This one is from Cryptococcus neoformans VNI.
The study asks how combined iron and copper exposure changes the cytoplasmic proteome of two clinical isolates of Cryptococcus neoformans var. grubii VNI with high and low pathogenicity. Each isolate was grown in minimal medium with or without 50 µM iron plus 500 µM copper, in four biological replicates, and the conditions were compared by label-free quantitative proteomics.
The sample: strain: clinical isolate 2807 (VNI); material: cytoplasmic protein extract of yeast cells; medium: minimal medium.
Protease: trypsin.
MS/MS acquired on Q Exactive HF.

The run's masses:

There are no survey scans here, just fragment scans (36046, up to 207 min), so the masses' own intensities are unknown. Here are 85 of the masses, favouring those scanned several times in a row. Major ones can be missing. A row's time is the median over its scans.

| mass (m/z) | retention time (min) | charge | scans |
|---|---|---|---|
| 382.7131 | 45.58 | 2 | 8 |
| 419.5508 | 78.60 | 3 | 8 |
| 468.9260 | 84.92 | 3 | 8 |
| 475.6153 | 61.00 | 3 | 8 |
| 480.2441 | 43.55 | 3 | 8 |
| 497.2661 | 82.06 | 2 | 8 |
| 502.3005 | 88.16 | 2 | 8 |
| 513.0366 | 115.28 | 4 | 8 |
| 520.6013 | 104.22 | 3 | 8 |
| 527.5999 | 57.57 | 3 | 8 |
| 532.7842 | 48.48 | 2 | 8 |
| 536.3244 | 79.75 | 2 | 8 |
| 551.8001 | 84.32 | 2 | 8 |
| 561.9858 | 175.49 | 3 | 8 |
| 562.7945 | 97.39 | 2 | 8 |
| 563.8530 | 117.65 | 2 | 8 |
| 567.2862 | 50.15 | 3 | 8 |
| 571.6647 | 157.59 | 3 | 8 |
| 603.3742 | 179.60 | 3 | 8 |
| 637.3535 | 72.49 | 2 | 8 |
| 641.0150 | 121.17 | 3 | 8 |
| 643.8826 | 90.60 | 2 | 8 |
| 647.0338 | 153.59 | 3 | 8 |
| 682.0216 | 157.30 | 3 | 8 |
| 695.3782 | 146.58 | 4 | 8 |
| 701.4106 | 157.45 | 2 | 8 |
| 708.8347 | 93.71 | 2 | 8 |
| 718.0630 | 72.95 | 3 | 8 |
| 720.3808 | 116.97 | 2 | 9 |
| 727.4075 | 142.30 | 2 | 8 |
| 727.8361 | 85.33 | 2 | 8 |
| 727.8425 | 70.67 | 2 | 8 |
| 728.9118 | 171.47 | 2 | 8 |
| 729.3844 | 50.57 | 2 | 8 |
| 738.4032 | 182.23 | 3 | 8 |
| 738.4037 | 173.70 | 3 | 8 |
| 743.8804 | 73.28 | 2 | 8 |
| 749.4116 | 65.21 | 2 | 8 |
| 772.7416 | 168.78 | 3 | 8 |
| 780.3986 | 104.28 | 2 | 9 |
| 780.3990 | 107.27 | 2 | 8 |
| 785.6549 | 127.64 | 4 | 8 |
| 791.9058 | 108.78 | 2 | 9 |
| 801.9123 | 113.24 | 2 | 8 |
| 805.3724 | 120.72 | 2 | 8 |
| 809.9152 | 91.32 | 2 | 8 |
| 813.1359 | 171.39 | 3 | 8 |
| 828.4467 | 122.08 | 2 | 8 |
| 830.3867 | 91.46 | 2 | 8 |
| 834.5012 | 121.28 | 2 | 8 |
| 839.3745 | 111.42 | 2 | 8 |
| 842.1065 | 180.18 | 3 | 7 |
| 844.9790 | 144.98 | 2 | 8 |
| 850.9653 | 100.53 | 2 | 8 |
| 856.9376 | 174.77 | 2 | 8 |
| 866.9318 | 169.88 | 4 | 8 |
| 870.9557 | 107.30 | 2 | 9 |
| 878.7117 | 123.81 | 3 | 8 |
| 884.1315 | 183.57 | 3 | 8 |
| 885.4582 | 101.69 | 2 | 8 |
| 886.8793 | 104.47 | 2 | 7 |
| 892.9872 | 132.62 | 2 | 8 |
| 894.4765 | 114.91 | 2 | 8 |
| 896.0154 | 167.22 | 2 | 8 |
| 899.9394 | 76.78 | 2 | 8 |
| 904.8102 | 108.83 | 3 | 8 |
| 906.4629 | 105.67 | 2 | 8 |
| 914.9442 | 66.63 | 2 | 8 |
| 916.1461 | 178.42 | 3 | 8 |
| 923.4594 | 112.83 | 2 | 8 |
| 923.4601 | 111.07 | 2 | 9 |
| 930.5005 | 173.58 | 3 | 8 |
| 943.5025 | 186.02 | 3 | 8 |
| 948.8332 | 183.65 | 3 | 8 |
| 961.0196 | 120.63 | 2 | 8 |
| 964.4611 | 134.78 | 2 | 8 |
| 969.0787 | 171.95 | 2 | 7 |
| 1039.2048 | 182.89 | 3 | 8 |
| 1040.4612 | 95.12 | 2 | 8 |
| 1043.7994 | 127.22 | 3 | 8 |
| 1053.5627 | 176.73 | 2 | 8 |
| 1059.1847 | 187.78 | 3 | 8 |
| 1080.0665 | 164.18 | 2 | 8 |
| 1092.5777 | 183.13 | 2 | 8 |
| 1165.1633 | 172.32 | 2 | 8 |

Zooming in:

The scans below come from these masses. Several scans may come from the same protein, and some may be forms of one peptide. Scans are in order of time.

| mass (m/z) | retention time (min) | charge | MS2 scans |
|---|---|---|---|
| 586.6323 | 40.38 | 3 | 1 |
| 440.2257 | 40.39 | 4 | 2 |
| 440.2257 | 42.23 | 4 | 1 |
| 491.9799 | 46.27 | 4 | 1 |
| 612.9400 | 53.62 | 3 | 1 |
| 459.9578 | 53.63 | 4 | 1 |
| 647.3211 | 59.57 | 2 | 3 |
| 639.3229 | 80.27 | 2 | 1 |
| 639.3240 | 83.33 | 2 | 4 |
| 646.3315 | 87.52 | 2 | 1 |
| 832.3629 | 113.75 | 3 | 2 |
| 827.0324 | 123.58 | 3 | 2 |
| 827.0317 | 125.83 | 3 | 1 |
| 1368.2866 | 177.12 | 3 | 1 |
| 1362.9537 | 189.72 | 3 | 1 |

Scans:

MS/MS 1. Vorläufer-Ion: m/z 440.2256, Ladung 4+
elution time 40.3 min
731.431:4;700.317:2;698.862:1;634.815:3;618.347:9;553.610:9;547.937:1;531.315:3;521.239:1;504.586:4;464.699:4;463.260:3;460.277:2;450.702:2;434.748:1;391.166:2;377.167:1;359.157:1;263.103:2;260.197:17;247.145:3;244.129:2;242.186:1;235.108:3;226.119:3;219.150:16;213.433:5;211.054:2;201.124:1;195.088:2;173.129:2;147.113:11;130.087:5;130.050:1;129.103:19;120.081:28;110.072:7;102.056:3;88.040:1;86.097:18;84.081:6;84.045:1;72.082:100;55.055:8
Leading candidate: VFDKNNDGHISAAELK
Match probability: 99%
Protein: Calmodulin (CNAG_01557, J9VTH9)
Ions assigned: 147.113 is y1 | 260.197 is y2 | 460.277 is y4 | 531.315 is y5 | 618.347 is y6 | 731.431 is y7 | 434.748 is y8²⁺ | 463.260 is y9²⁺ | 634.815 is y12²⁺ | 698.862 is y13²⁺ | 504.586 is y14³⁺ | 553.610 is y15³⁺ | 247.145 is b2 | 129.103 is y1-H2O | 130.087 is y1-NH3 | 242.186 is y2-H2O | 219.150 is a2 | 173.129 is int IS-CO | 195.088 is int GH | 201.124 is int IS | 235.108 is int FD-CO | 244.129 is int DK | 263.103 is int FD | 359.157 is int SAAE | 72.082 is imm V | 84.045 is imm E-H2O | 84.081 is imm K-NH3 | 86.097 is imm L/I | 88.040 is imm D | 102.056 is imm E | 110.072 is imm H | 120.081 is imm F

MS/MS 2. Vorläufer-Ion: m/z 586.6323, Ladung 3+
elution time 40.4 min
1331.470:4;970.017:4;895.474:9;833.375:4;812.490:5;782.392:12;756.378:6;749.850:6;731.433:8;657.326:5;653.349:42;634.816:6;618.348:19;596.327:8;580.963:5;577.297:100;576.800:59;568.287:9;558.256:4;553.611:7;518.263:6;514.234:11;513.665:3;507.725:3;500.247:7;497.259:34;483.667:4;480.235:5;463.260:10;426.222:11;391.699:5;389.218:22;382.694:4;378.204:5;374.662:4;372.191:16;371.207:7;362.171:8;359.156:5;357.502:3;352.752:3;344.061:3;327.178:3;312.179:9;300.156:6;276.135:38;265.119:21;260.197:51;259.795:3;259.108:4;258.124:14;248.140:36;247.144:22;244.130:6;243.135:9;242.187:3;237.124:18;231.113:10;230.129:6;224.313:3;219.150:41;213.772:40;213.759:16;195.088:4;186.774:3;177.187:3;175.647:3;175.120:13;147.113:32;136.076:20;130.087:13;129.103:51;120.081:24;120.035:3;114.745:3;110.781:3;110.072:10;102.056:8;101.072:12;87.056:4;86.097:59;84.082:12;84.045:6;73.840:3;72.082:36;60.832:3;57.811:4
The same neutral mass as scan 1, in a different charge state and at about the same time. Shared peaks include scan 1's b2, y1, y2, y6, y7, y9²⁺, y12²⁺ and y15³⁺.
Leading candidate: VFDKNNDGHISAAELK
Match probability: 99%
Protein: Calmodulin (CNAG_01557, J9VTH9)
Ions assigned: 147.113 is y1 | 260.197 is y2 | 618.348 is y6 | 731.433 is y7 | 463.260 is y9²⁺ | 634.816 is y12²⁺ | 756.378 is y14²⁺ | 553.611 is y15³⁺ | 247.144 is b2 | 362.171 is b3 | 833.375 is b7 | 514.234 is b9²⁺ | 749.850 is b14²⁺ | 129.103 is y1-H2O | 130.087 is y1-NH3 | 242.187 is y2-H2O | 237.124 is b4-NH3²⁺ | 219.150 is a2 | 580.963 is prec-NH3³⁺ | 359.156 is int SAAE | 72.082 is imm V | 84.045 is imm E-H2O | 84.082 is imm K-NH3 | 86.097 is imm L/I | 87.056 is imm N | 102.056 is imm E | 110.072 is imm H | 120.081 is imm F
Probable co-eluting peptide: QFLEGVANHR, 2+, precursor 585.80. Ions: 175.120 is y1 | 276.135 is b2 | 312.179 is y2 | 389.218 is b3 | 426.222 is y3 | 497.259 is y4 | 518.263 is b4 | 596.327 is y5 | 653.349 is y6 | 782.392 is y7 | 895.474 is y8

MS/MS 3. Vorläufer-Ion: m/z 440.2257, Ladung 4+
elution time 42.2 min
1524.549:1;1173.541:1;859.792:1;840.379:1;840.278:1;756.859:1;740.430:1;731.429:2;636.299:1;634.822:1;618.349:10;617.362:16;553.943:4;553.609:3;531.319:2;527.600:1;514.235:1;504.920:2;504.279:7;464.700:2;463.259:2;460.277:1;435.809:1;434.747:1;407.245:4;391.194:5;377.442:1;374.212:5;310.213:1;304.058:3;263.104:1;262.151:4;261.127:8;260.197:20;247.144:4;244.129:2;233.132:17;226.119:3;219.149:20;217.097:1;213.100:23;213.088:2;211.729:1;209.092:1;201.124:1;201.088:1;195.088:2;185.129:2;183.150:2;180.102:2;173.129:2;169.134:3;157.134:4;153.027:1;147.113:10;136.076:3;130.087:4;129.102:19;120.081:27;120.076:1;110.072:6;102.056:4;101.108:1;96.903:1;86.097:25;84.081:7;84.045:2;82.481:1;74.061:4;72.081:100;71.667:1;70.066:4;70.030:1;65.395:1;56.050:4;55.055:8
Same precursor as scan 1, but 2 min later. Shared peaks include that scan's y4, y5, y6, y7, y8²⁺, y9²⁺, y12²⁺ and y15³⁺.
Leading candidate: VFDKNNDGHISAAELK
Match probability: 99%
Protein: Calmodulin (CNAG_01557, J9VTH9)
Ions assigned: 147.113 is y1 | 74.061 is y1²⁺ | 260.197 is y2 | 460.277 is y4 | 531.319 is y5 | 618.349 is y6 | 731.429 is y7 | 434.747 is y8²⁺ | 463.259 is y9²⁺ | 634.822 is y12²⁺ | 553.609 is y15³⁺ | 247.144 is b2 | 514.235 is b9²⁺ | 129.102 is y1-H2O | 130.087 is y1-NH3 | 219.149 is a2 | 173.129 is int IS-CO | 195.088 is int GH | 201.088 is int AE | 201.124 is int IS | 244.129 is int DK | 263.104 is int FD | 72.081 is imm V | 84.045 is imm E-H2O | 84.081 is imm K-NH3 | 86.097 is imm L/I | 101.108 is imm K | 102.056 is imm E | 110.072 is imm H | 120.081 is imm F | 553.943 is y15³⁺ iso1
Probable co-eluting peptide: M[+15.9949]ILIESR, 2+, precursor 439.24. Ions: 261.127 is b2 | 262.151 is y2 | 374.212 is b3 | 391.194 is y3 | 504.279 is y4 | 617.362 is y5

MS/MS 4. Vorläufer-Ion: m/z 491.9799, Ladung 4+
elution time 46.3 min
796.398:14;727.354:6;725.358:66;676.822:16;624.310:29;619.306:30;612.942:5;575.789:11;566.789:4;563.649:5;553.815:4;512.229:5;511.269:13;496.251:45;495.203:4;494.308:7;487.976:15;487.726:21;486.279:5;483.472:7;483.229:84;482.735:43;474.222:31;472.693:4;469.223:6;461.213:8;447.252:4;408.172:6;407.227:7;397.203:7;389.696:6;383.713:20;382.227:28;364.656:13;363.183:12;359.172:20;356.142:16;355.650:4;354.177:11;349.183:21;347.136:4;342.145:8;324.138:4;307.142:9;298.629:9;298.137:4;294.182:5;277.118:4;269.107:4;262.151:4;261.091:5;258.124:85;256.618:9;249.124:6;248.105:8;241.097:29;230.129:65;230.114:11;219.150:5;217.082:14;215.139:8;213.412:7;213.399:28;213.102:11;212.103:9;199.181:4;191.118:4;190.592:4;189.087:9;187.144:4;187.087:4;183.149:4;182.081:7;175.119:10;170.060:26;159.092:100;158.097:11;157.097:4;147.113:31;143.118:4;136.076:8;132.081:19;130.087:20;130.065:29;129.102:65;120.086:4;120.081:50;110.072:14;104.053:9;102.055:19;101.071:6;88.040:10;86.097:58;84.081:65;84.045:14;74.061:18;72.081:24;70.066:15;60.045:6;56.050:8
Leading candidate: KMHDTDSEEEIREAFK
Match probability: 99%
Protein: Calmodulin (CNAG_01557, J9VTH9)
Ions assigned: 147.113 is y1 | 74.061 is y1²⁺ | 294.182 is y2 | 382.227 is y6²⁺ | 511.269 is y8²⁺ | 575.789 is y9²⁺ | 619.306 is y10²⁺ | 676.822 is y11²⁺ | 612.942 is y15³⁺ | 397.203 is b3 | 512.229 is b4 | 256.618 is b4²⁺ | 307.142 is b5²⁺ | 364.656 is b6²⁺ | 408.172 is b7²⁺ | 472.693 is b8²⁺ | 129.102 is y1-H2O | 130.087 is y1-NH3 | 566.789 is y9-H2O²⁺ | 190.592 is b3-NH3²⁺ | 495.203 is b4-NH3 | 248.105 is b4-NH3²⁺ | 298.137 is b5-H2O²⁺ | 298.629 is b5-NH3²⁺ | 355.650 is b6-H2O²⁺ | 356.142 is b6-NH3²⁺ | 487.726 is prec-NH3⁴⁺ | 60.045 is imm S | 84.045 is imm E-H2O | 84.081 is imm K-NH3 | 86.097 is imm L/I | 88.040 is imm D | 102.055 is imm E | 104.053 is imm M | 110.072 is imm H | 120.081 is imm F | 487.976 is prec-NH3⁴⁺ iso1

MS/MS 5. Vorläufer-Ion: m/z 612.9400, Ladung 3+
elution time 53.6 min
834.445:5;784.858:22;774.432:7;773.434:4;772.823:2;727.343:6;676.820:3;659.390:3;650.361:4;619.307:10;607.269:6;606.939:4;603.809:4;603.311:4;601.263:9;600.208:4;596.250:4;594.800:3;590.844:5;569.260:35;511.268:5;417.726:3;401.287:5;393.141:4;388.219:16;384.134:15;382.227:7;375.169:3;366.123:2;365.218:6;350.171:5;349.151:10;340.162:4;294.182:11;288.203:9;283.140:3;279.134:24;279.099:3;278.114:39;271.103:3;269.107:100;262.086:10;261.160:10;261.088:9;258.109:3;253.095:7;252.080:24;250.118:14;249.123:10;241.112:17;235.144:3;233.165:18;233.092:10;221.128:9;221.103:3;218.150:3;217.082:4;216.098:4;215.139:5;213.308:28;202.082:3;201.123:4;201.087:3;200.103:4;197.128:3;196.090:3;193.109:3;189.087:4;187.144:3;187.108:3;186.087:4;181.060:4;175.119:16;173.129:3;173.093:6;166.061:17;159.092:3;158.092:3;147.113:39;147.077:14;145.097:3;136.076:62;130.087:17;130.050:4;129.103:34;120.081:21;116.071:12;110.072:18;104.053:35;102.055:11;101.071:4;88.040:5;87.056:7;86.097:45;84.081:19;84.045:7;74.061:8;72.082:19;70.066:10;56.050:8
Compared with scan 4, the neutral mass is about 128.09 Da lighter. Recurring here: scan 4's y1, y1²⁺, y2, y6²⁺, y8²⁺, y10²⁺ and y11²⁺. Shifted by that mass: that scan's b3 to 269.107 (b2 here), b4 to 384.134 (b3 here).
Leading candidate: MHDTDSEEEIREAFK
Match probability: 99%
Protein: Calmodulin (CNAG_01557, J9VTH9)
Ions assigned: 147.113 is y1 | 74.061 is y1²⁺ | 294.182 is y2 | 365.218 is y3 | 650.361 is y5 | 382.227 is y6²⁺ | 511.268 is y8²⁺ | 619.307 is y10²⁺ | 676.820 is y11²⁺ | 727.343 is y12²⁺ | 784.858 is y13²⁺ | 569.260 is y14³⁺ | 269.107 is b2 | 384.134 is b3 | 600.208 is b5 | 129.103 is y1-H2O | 130.087 is y1-NH3 | 366.123 is b3-H2O | 241.112 is a2 | 606.939 is prec-H2O³⁺ | 607.269 is prec-NH3³⁺ | 84.045 is imm E-H2O | 84.081 is imm K-NH3 | 86.097 is imm L/I | 88.040 is imm D | 102.055 is imm E | 104.053 is imm M | 110.072 is imm H | 120.081 is imm F

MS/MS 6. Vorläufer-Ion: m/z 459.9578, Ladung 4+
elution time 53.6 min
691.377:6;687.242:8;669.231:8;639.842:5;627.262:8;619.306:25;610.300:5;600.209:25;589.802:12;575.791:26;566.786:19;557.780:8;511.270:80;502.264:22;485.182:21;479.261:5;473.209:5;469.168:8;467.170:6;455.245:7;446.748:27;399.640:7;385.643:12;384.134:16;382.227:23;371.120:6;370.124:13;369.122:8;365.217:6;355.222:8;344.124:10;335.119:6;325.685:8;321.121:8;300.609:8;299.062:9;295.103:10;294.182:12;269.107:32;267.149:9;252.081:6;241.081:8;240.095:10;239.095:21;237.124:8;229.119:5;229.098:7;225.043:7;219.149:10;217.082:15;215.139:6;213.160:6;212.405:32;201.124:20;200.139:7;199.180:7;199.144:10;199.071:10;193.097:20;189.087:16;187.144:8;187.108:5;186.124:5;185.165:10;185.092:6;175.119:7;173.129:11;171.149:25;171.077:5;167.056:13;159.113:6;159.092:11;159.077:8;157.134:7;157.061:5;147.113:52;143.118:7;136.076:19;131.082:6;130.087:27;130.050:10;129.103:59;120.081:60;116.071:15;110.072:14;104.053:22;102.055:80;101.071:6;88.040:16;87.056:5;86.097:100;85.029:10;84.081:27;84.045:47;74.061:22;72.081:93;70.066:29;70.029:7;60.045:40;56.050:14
The same neutral mass as scan 5, at another charge and at about the same time. The peaks in common include that scan's b5, y1, y1²⁺, y2, y3, y6²⁺, y8²⁺ and y10²⁺.
Leading candidate: MHDTDSEEEIREAFK
Match probability: 99%
Protein: Calmodulin (CNAG_01557, J9VTH9)
Ions assigned: 147.113 is y1 | 74.061 is y1²⁺ | 294.182 is y2 | 365.217 is y3 | 325.685 is y5²⁺ | 382.227 is y6²⁺ | 446.748 is y7²⁺ | 511.270 is y8²⁺ | 575.791 is y9²⁺ | 619.306 is y10²⁺ | 269.107 is b2 | 384.134 is b3 | 485.182 is b4 | 600.209 is b5 | 300.609 is b5²⁺ | 687.242 is b6 | 344.124 is b6²⁺ | 129.103 is y1-H2O | 130.087 is y1-NH3 | 502.264 is y8-H2O²⁺ | 566.786 is y9-H2O²⁺ | 610.300 is y10-H2O²⁺ | 467.170 is b4-H2O | 669.231 is b6-H2O | 335.119 is b6-H2O²⁺ | 399.640 is b7-H2O²⁺ | 189.087 is int DT-CO | 199.071 is int DT-H2O | 217.082 is int DT | 469.168 is int HDTD | 60.045 is imm S | 84.045 is imm E-H2O | 84.081 is imm K-NH3 | 86.097 is imm L/I | 88.040 is imm D | 102.055 is imm E | 104.053 is imm M | 110.072 is imm H | 120.081 is imm F

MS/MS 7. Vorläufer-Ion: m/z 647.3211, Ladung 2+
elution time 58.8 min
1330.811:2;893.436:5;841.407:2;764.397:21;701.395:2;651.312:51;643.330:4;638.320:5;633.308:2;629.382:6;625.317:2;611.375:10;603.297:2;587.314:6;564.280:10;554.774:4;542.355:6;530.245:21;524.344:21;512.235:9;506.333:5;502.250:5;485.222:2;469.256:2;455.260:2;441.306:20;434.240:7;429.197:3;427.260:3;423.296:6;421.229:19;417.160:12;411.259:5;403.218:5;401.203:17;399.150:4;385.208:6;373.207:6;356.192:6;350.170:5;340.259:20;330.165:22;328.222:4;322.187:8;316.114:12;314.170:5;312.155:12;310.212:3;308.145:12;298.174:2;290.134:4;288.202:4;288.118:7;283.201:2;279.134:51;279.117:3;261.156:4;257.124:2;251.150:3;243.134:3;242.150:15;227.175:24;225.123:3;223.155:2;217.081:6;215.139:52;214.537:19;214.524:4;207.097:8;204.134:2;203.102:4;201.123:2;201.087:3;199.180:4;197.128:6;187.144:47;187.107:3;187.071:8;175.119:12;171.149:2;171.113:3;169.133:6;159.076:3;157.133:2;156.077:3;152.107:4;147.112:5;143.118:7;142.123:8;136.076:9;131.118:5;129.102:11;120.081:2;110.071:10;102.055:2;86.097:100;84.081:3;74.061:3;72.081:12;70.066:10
Leading candidate: LTDAEISEM[+15.9949]IR
Match probability: 99%
Protein: Calmodulin (CNAG_01557, J9VTH9)
Ions assigned: 175.119 is y1 | 288.202 is y2 | 564.280 is y4 | 651.312 is y5 | 764.397 is y6 | 893.436 is y7 | 215.139 is b2 | 330.165 is b3 | 401.203 is b4 | 530.245 is b5 | 643.330 is b6 | 587.314 is y5-CH4SO | 633.308 is y5-H2O | 197.128 is b2-H2O | 312.155 is b3-H2O | 512.235 is b5-H2O | 625.317 is b6-H2O | 187.144 is a2 | 373.207 is a4 | 502.250 is a5 | 638.320 is prec-H2O²⁺ | 159.076 is int DA-CO | 187.071 is int DA | 201.087 is int AE | 201.123 is int IS | 217.081 is int TD | 225.123 is int EI-H2O | 243.134 is int EI | 288.118 is int TDA | 314.170 is int AEI | 316.114 is int DAE | 417.160 is int TDAE | 429.197 is int DAEI | 74.061 is imm T | 86.097 is imm L/I | 102.055 is imm E

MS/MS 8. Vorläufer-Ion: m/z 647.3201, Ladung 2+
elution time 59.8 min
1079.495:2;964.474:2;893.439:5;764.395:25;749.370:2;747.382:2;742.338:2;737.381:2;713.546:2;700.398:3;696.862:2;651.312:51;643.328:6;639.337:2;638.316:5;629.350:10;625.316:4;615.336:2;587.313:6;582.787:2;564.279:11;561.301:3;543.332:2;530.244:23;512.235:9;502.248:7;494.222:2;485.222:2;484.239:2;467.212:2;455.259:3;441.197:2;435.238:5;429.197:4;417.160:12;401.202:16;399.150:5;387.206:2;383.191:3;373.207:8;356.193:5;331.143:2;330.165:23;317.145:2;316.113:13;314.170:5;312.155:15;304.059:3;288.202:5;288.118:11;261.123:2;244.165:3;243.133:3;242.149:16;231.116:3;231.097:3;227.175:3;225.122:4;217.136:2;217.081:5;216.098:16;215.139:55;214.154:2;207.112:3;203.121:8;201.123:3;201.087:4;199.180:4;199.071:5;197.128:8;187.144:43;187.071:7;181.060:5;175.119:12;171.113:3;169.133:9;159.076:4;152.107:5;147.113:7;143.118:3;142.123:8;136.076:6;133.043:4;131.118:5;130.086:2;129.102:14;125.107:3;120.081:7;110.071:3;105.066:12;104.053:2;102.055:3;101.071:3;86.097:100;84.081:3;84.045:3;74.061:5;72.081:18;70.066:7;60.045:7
The same precursor as scan 7. The peaks in common include scan 7's b5, b6, y1, y2, y4, y5, y6 and y7.
Leading candidate: LTDAEISEM[+15.9949]IR
Match probability: 99%
Protein: Calmodulin (CNAG_01557, J9VTH9)
Ions assigned: 175.119 is y1 | 288.202 is y2 | 435.238 is y3 | 564.279 is y4 | 651.312 is y5 | 764.395 is y6 | 893.439 is y7 | 964.474 is y8 | 1079.495 is y9 | 215.139 is b2 | 330.165 is b3 | 401.202 is b4 | 530.244 is b5 | 643.328 is b6 | 587.313 is y5-CH4SO | 700.398 is y6-CH4SO | 197.128 is b2-H2O | 312.155 is b3-H2O | 383.191 is b4-H2O | 512.235 is b5-H2O | 625.316 is b6-H2O | 187.144 is a2 | 373.207 is a4 | 502.248 is a5 | 615.336 is a6 | 638.316 is prec-H2O²⁺ | 159.076 is int DA-CO | 187.071 is int DA | 199.071 is int TD-H2O | 201.087 is int AE | 201.123 is int IS | 217.081 is int TD | 225.122 is int EI-H2O | 243.133 is int EI | 288.118 is int TDA | 314.170 is int AEI | 316.113 is int DAE | 417.160 is int TDAE | 429.197 is int DAEI | 60.045 is imm S | 74.061 is imm T | 84.045 is imm E-H2O | 86.097 is imm L/I | 102.055 is imm E | 104.053 is imm M

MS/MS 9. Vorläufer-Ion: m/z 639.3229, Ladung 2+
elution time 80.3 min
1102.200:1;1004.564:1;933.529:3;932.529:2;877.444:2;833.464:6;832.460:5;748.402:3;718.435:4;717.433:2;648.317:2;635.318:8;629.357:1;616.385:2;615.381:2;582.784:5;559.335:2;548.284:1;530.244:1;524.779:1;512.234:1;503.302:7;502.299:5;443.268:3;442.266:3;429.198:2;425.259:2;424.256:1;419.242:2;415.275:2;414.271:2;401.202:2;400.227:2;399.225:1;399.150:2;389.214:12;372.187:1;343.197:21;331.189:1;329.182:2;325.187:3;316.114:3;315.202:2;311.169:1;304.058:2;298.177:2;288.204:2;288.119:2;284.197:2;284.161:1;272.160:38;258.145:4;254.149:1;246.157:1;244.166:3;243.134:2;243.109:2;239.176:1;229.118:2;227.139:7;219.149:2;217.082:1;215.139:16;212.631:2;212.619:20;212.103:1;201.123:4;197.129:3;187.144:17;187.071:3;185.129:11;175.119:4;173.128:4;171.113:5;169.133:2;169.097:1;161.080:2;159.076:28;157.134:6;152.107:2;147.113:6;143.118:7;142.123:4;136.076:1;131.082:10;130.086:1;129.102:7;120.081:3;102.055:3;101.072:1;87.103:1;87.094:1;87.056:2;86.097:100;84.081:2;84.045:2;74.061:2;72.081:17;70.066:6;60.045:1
Compared with scan 8, this peptide measures about 15.99 Da lighter. The peaks in common include that scan's b2, b4, b5, y1 and y2. Shifted by that mass: that scan's y3 to 419.242, y4 to 548.284, y5 to 635.318, y6 to 748.402, y7 to 877.444.
Leading candidate: LTDAEISEMIR
Match probability: 99%
Protein: Calmodulin (CNAG_01557, J9VTH9)
Ions assigned: 175.119 is y1 | 288.204 is y2 | 419.242 is y3 | 548.284 is y4 | 635.318 is y5 | 748.402 is y6 | 877.444 is y7 | 582.784 is y10²⁺ | 215.139 is b2 | 401.202 is b4 | 530.244 is b5 | 197.129 is b2-H2O | 512.234 is b5-H2O | 187.144 is a2 | 288.119 is int TDA | 316.114 is int DAE | 429.198 is int DAEI | 60.045 is imm S | 74.061 is imm T | 84.045 is imm E-H2O | 86.097 is imm L/I | 102.055 is imm E

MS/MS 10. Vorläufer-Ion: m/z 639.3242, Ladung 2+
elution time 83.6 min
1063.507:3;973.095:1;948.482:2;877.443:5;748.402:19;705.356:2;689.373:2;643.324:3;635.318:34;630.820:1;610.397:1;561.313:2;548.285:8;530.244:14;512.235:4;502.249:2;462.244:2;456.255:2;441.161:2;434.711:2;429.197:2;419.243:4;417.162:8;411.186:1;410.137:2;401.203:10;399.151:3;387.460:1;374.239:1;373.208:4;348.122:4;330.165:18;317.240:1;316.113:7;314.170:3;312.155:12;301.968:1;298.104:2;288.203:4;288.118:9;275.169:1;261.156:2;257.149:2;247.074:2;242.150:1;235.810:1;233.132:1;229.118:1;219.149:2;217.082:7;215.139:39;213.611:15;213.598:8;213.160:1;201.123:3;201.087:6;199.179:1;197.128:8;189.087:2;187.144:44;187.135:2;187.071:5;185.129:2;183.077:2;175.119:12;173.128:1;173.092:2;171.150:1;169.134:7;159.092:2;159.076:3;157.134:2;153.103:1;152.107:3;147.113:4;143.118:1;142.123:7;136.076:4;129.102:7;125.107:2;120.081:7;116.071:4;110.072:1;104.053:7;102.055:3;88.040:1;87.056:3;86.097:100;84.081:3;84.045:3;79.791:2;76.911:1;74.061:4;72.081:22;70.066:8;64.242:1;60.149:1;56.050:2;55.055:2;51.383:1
Same precursor as scan 9, but 3 min later. Recurring here: that scan's b5, y1, y2, y3, y4, y5, y6 and y7.
Leading candidate: LTDAEISEMIR
Match probability: 99%
Protein: Calmodulin (CNAG_01557, J9VTH9)
Ions assigned: 175.119 is y1 | 288.203 is y2 | 419.243 is y3 | 548.285 is y4 | 635.318 is y5 | 748.402 is y6 | 877.443 is y7 | 948.482 is y8 | 1063.507 is y9 | 215.139 is b2 | 330.165 is b3 | 401.203 is b4 | 530.244 is b5 | 643.324 is b6 | 197.128 is b2-H2O | 312.155 is b3-H2O | 512.235 is b5-H2O | 187.144 is a2 | 373.208 is a4 | 502.249 is a5 | 159.076 is int DA-CO | 173.092 is int AE-CO | 173.128 is int IS-CO | 183.077 is int AE-H2O | 187.071 is int DA | 189.087 is int TD-CO | 201.087 is int AE | 201.123 is int IS | 217.082 is int TD | 288.118 is int TDA | 298.104 is int DAE-H2O | 314.170 is int AEI | 316.113 is int DAE | 348.122 is int SEM | 417.162 is int TDAE | 429.197 is int DAEI | 74.061 is imm T | 84.045 is imm E-H2O | 86.097 is imm L/I | 88.040 is imm D | 102.055 is imm E | 104.053 is imm M

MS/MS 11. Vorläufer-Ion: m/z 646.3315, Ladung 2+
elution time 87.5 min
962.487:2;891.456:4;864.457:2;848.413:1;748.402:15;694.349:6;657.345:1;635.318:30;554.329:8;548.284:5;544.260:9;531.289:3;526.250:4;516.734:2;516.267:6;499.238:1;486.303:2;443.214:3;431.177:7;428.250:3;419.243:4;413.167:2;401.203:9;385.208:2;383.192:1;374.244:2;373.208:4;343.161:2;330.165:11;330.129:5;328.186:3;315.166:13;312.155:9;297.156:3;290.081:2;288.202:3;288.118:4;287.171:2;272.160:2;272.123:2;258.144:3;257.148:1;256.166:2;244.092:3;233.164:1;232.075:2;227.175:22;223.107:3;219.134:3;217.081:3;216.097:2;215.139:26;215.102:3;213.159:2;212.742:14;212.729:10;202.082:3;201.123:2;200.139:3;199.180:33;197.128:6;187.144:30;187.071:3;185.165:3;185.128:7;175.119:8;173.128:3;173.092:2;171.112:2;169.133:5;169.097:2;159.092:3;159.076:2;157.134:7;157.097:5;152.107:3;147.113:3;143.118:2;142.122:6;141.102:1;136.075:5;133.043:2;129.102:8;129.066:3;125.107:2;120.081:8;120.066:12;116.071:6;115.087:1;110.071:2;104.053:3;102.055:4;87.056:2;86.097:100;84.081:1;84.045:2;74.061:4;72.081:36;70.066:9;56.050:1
Compared with scan 10, the neutral mass is about 14.01 Da heavier. Recurring here: that scan's b3, b4, y1, y2, y3, y4, y5 and y6. Shifted by that mass: that scan's b5 to 544.260, b6 to 657.345, y7 to 891.456, y8 to 962.487.
Leading candidate: LTDAE[+14.0157]ISEMIR
Match probability: 90%
Protein: Calmodulin (CNAG_01557, J9VTH9)
Ions assigned: 175.119 is y1 | 288.202 is y2 | 419.243 is y3 | 548.284 is y4 | 635.318 is y5 | 748.402 is y6 | 891.456 is y7 | 962.487 is y8 | 215.139 is b2 | 330.165 is b3 | 401.203 is b4 | 544.260 is b5 | 657.345 is b6 | 197.128 is b2-H2O | 312.155 is b3-H2O | 383.192 is b4-H2O | 526.250 is b5-H2O | 187.144 is a2 | 373.208 is a4 | 516.267 is a5 | 159.076 is int DA-CO | 173.128 is int IS-CO | 187.071 is int DA | 201.123 is int IS | 215.102 is int AE[+14.0157] | 217.081 is int TD | 257.148 is int E[+14.0157]I | 288.118 is int TDA | 328.186 is int AE[+14.0157]I | 330.129 is int DAE[+14.0157] | 431.177 is int TDAE[+14.0157] | 443.214 is int DAE[+14.0157]I | 74.061 is imm T | 84.045 is imm E-H2O | 86.097 is imm L/I | 102.055 is imm E | 104.053 is imm M

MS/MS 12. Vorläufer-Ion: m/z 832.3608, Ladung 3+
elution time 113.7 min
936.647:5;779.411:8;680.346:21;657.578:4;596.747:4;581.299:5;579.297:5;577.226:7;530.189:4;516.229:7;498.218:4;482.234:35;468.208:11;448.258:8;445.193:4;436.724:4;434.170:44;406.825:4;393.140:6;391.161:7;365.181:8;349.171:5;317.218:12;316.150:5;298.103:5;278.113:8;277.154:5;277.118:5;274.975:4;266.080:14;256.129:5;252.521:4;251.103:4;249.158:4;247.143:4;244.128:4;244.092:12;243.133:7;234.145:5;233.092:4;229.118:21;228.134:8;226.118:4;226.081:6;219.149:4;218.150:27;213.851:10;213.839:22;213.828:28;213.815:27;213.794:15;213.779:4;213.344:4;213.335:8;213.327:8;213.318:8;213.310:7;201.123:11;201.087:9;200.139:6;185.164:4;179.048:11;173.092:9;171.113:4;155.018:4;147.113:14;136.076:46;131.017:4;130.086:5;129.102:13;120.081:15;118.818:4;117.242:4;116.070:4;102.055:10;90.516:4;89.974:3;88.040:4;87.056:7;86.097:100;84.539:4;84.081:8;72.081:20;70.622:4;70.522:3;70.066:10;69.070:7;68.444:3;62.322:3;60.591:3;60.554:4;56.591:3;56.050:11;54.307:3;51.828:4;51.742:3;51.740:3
Leading candidate: EADKDGDGM[+15.9949]IDYNEFVTMMVAK
Match probability: 90%
Protein: Calmodulin (CNAG_01557, J9VTH9)
Ions assigned: 147.113 is y1 | 218.150 is y2 | 317.218 is y3 | 448.258 is y4 | 579.297 is y5 | 680.346 is y6 | 779.411 is y7 | 201.087 is b2 | 129.102 is y1-H2O | 130.086 is y1-NH3 | 200.139 is y2-H2O | 201.123 is y2-NH3 | 298.103 is b3-H2O | 102.055 is a1 | 173.092 is a2 | 391.161 is int NEF | 393.140 is int DYN | 72.081 is imm V | 84.081 is imm K-NH3 | 86.097 is imm L/I | 87.056 is imm N | 88.040 is imm D | 120.081 is imm F | 136.076 is imm Y

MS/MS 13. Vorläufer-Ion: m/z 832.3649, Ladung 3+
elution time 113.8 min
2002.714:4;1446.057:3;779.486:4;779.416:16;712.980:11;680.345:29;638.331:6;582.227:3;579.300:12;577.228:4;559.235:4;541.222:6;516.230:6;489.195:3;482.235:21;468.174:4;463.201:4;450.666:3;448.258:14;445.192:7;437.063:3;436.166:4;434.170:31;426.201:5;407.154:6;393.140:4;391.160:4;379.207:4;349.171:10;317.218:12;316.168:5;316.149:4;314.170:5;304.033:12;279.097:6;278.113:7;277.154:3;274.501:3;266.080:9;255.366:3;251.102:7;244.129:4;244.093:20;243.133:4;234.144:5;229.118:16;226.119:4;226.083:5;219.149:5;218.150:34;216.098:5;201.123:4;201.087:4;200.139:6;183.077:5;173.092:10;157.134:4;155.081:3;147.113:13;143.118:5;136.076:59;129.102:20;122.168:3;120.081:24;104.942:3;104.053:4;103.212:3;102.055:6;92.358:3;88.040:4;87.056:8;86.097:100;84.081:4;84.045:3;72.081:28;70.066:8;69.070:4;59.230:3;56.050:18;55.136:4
Same precursor as scan 12 and at about the same time. The peaks in common include scan 12's b2, y1, y2, y3, y4, y5, y6 and y7.
Leading candidate: EADKDGDGM[+15.9949]IDYNEFVTMMVAK
Match probability: 99%
Protein: Calmodulin (CNAG_01557, J9VTH9)
Ions assigned: 147.113 is y1 | 218.150 is y2 | 317.218 is y3 | 448.258 is y4 | 579.300 is y5 | 680.345 is y6 | 779.416 is y7 | 201.087 is b2 | 559.235 is b5 | 468.174 is b9²⁺ | 582.227 is b11²⁺ | 129.102 is y1-H2O | 200.139 is y2-H2O | 201.123 is y2-NH3 | 183.077 is b2-H2O | 426.201 is b4-H2O | 541.222 is b5-H2O | 102.055 is a1 | 173.092 is a2 | 216.098 is int NE-CO | 226.083 is int NE-H2O | 229.118 is int ID | 244.093 is int NE | 244.129 is int DK | 251.102 is int DY-CO | 278.113 is int YN | 279.097 is int DY | 391.160 is int NEF | 393.140 is int DYN | 407.154 is int YNE | 463.201 is int VTMM | 72.081 is imm V | 84.045 is imm E-H2O | 84.081 is imm K-NH3 | 86.097 is imm L/I | 87.056 is imm N | 88.040 is imm D | 104.053 is imm M | 120.081 is imm F | 136.076 is imm Y

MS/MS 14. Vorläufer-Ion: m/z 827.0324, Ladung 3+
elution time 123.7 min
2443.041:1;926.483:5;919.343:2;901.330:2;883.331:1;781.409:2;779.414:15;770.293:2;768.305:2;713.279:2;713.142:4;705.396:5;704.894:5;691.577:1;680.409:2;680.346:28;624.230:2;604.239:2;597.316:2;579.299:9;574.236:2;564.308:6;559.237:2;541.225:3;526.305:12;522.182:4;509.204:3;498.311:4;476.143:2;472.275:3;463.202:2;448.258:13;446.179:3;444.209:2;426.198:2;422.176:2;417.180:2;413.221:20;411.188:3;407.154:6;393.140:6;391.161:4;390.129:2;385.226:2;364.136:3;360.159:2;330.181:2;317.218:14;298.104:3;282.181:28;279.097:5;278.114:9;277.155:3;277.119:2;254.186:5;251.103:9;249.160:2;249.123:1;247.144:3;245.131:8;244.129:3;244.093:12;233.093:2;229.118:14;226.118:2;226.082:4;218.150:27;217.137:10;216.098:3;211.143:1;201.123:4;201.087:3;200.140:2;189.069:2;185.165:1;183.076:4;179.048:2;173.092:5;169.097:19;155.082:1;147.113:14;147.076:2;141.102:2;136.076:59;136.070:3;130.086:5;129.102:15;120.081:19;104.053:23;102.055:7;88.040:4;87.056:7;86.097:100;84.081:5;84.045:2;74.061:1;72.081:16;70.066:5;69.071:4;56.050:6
Against scan 12, the neutral mass is about 15.99 Da lighter. Shared peaks include that scan's b2, y1, y2, y3, y4, y5, y6 and y7.
Leading candidate: EADKDGDGMIDYNEFVTMMVAK
Match probability: 99%
Protein: Calmodulin (CNAG_01557, J9VTH9)
Ions assigned: 147.113 is y1 | 74.061 is y1²⁺ | 218.150 is y2 | 317.218 is y3 | 448.258 is y4 | 579.299 is y5 | 680.346 is y6 | 779.414 is y7 | 926.483 is y8 | 201.087 is b2 | 444.209 is b4 | 559.237 is b5 | 919.343 is b9 | 574.236 is b11²⁺ | 129.102 is y1-H2O | 130.086 is y1-NH3 | 200.140 is y2-H2O | 201.123 is y2-NH3 | 183.076 is b2-H2O | 298.104 is b3-H2O | 426.198 is b4-H2O | 541.225 is b5-H2O | 713.279 is b7-H2O | 770.293 is b8-H2O | 901.330 is b9-H2O | 768.305 is b14-H2O²⁺ | 102.055 is a1 | 173.092 is a2 | 189.069 is int GM | 216.098 is int NE-CO | 217.137 is int MI-CO | 226.082 is int NE-H2O | 229.118 is int ID | 244.093 is int NE | 244.129 is int DK | 245.131 is int MI | 247.144 is int FV | 249.123 is int EF-CO | 251.103 is int DY-CO | 277.119 is int EF | 278.114 is int YN | 279.097 is int DY | 360.159 is int MID | 364.136 is int TMM | 391.161 is int NEF | 393.140 is int DYN | 407.154 is int YNE | 417.180 is int DGMI | 463.202 is int VTMM | 522.182 is int DYNE | 72.081 is imm V | 84.045 is imm E-H2O | 84.081 is imm K-NH3 | 86.097 is imm L/I | 87.056 is imm N | 88.040 is imm D | 104.053 is imm M | 120.081 is imm F | 136.076 is imm Y

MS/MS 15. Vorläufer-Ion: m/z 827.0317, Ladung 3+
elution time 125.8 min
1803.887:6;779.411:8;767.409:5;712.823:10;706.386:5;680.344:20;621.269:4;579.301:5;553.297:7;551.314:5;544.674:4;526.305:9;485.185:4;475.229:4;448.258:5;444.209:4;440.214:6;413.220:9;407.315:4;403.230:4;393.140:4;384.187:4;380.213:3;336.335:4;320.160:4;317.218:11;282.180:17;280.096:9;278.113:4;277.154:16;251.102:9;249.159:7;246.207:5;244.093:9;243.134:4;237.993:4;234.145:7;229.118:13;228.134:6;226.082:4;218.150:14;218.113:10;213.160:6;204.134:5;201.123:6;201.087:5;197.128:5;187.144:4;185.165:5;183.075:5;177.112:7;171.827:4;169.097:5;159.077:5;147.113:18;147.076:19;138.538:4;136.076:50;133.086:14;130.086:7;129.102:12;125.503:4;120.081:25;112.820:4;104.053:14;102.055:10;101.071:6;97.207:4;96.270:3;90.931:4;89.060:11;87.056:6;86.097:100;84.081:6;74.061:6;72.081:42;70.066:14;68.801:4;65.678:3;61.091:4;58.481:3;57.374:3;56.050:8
Same precursor as scan 14, but 2 min later. Recurring here: that scan's y1, y1²⁺, y2, y3, y4, y5, y6 and y7.
Leading candidate: EADKDGDGMIDYNEFVTMMVAK
Match probability: 90%
Protein: Calmodulin (CNAG_01557, J9VTH9)
Ions assigned: 147.113 is y1 | 74.061 is y1²⁺ | 218.150 is y2 | 317.218 is y3 | 448.258 is y4 | 579.301 is y5 | 680.344 is y6 | 779.411 is y7 | 201.087 is b2 | 444.209 is b4 | 129.102 is y1-H2O | 130.086 is y1-NH3 | 201.123 is y2-NH3 | 183.075 is b2-H2O | 102.055 is a1 | 226.082 is int NE-H2O | 229.118 is int ID | 244.093 is int NE | 278.113 is int YN | 393.140 is int DYN | 72.081 is imm V | 84.081 is imm K-NH3 | 86.097 is imm L/I | 87.056 is imm N | 104.053 is imm M | 120.081 is imm F | 136.076 is imm Y

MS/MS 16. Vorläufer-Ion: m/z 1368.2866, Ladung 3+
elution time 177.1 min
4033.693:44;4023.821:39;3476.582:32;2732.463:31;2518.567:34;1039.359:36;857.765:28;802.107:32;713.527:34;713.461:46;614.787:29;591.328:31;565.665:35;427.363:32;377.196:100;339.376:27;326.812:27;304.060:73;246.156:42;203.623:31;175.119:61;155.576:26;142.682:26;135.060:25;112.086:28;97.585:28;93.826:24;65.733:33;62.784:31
Leading candidate: SLGQNPTQAELEDMINEVDADGNNSIDFAEFM[+15.9949]TLMAR
Match probability: 45%
Competing matches: SLGQNPTQAELEDM[+15.9949]INEVDADGNNSIDFAEFMTLMAR (prob. 15%); something else (prob. 40%)
The peaks do not settle the modification site.
Protein: Calmodulin (CNAG_01557, J9VTH9), if the peptide is right
Ions assigned, assuming the first: 175.119 is y1 | 246.156 is y2 | 377.196 is y3 | 591.328 is y5 | 112.086 is imm R-NH3

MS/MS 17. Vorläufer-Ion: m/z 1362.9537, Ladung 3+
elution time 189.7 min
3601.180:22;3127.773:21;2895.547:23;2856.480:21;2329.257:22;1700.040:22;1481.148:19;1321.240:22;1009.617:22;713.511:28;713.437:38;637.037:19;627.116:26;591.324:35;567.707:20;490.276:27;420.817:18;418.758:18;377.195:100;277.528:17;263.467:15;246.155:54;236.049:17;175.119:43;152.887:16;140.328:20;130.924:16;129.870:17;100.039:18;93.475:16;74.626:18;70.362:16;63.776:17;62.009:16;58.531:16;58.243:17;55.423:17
Leading candidate: SLGQNPTQAELEDMINEVDADGNNSIDFAEFMTLMAR
Match probability: 60%
Competing matches: something else (prob. 40%)
Protein: Calmodulin (CNAG_01557, J9VTH9), if the peptide is right
Ions assigned: 175.119 is y1 | 246.155 is y2 | 377.195 is y3 | 490.276 is y4 | 591.324 is y5

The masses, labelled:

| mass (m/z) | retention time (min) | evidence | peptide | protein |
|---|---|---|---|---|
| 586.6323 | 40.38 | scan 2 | VFDKNNDGHISAAELK | Calmodulin (J9VTH9) |
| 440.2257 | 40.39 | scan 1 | VFDKNNDGHISAAELK | Calmodulin (J9VTH9) |
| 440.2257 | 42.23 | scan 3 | VFDKNNDGHISAAELK | Calmodulin (J9VTH9) |
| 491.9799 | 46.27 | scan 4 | KMHDTDSEEEIREAFK | Calmodulin (J9VTH9) |
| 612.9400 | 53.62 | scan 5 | MHDTDSEEEIREAFK | Calmodulin (J9VTH9) |
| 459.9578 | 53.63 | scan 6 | MHDTDSEEEIREAFK | Calmodulin (J9VTH9) |
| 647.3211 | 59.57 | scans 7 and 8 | LTDAEISEM[+15.9949]IR | Calmodulin (J9VTH9) |
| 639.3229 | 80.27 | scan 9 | LTDAEISEMIR | Calmodulin (J9VTH9) |
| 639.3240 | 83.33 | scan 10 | LTDAEISEMIR | Calmodulin (J9VTH9) |
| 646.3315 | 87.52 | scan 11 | LTDAE[+14.0157]ISEMIR | Calmodulin (J9VTH9) |
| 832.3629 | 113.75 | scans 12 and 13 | EADKDGDGM[+15.9949]IDYNEFVTMMVAK | Calmodulin (J9VTH9) |
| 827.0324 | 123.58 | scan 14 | EADKDGDGMIDYNEFVTMMVAK | Calmodulin (J9VTH9) |
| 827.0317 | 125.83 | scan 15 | EADKDGDGMIDYNEFVTMMVAK | Calmodulin (J9VTH9) |
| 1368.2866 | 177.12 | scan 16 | SLGQNPTQAELEDMINEVDADGNNSIDFAEFM[+15.9949]TLMAR (only a guess) | Calmodulin (J9VTH9), if the peptide is right |
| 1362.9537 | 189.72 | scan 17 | SLGQNPTQAELEDMINEVDADGNNSIDFAEFMTLMAR (uncertain) | Calmodulin (J9VTH9), if the peptide is right |

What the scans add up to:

- Scans 1, 2, 3, 4, 5, 6, 7, 8, 9, 10, 11, 12, 13, 14 and 15: 5 peptides of Calmodulin (CNAG_01557, J9VTH9). These scans cover residues 76-107 and 117-149 of its 149 residues. Scans 16 and 17 may belong here too.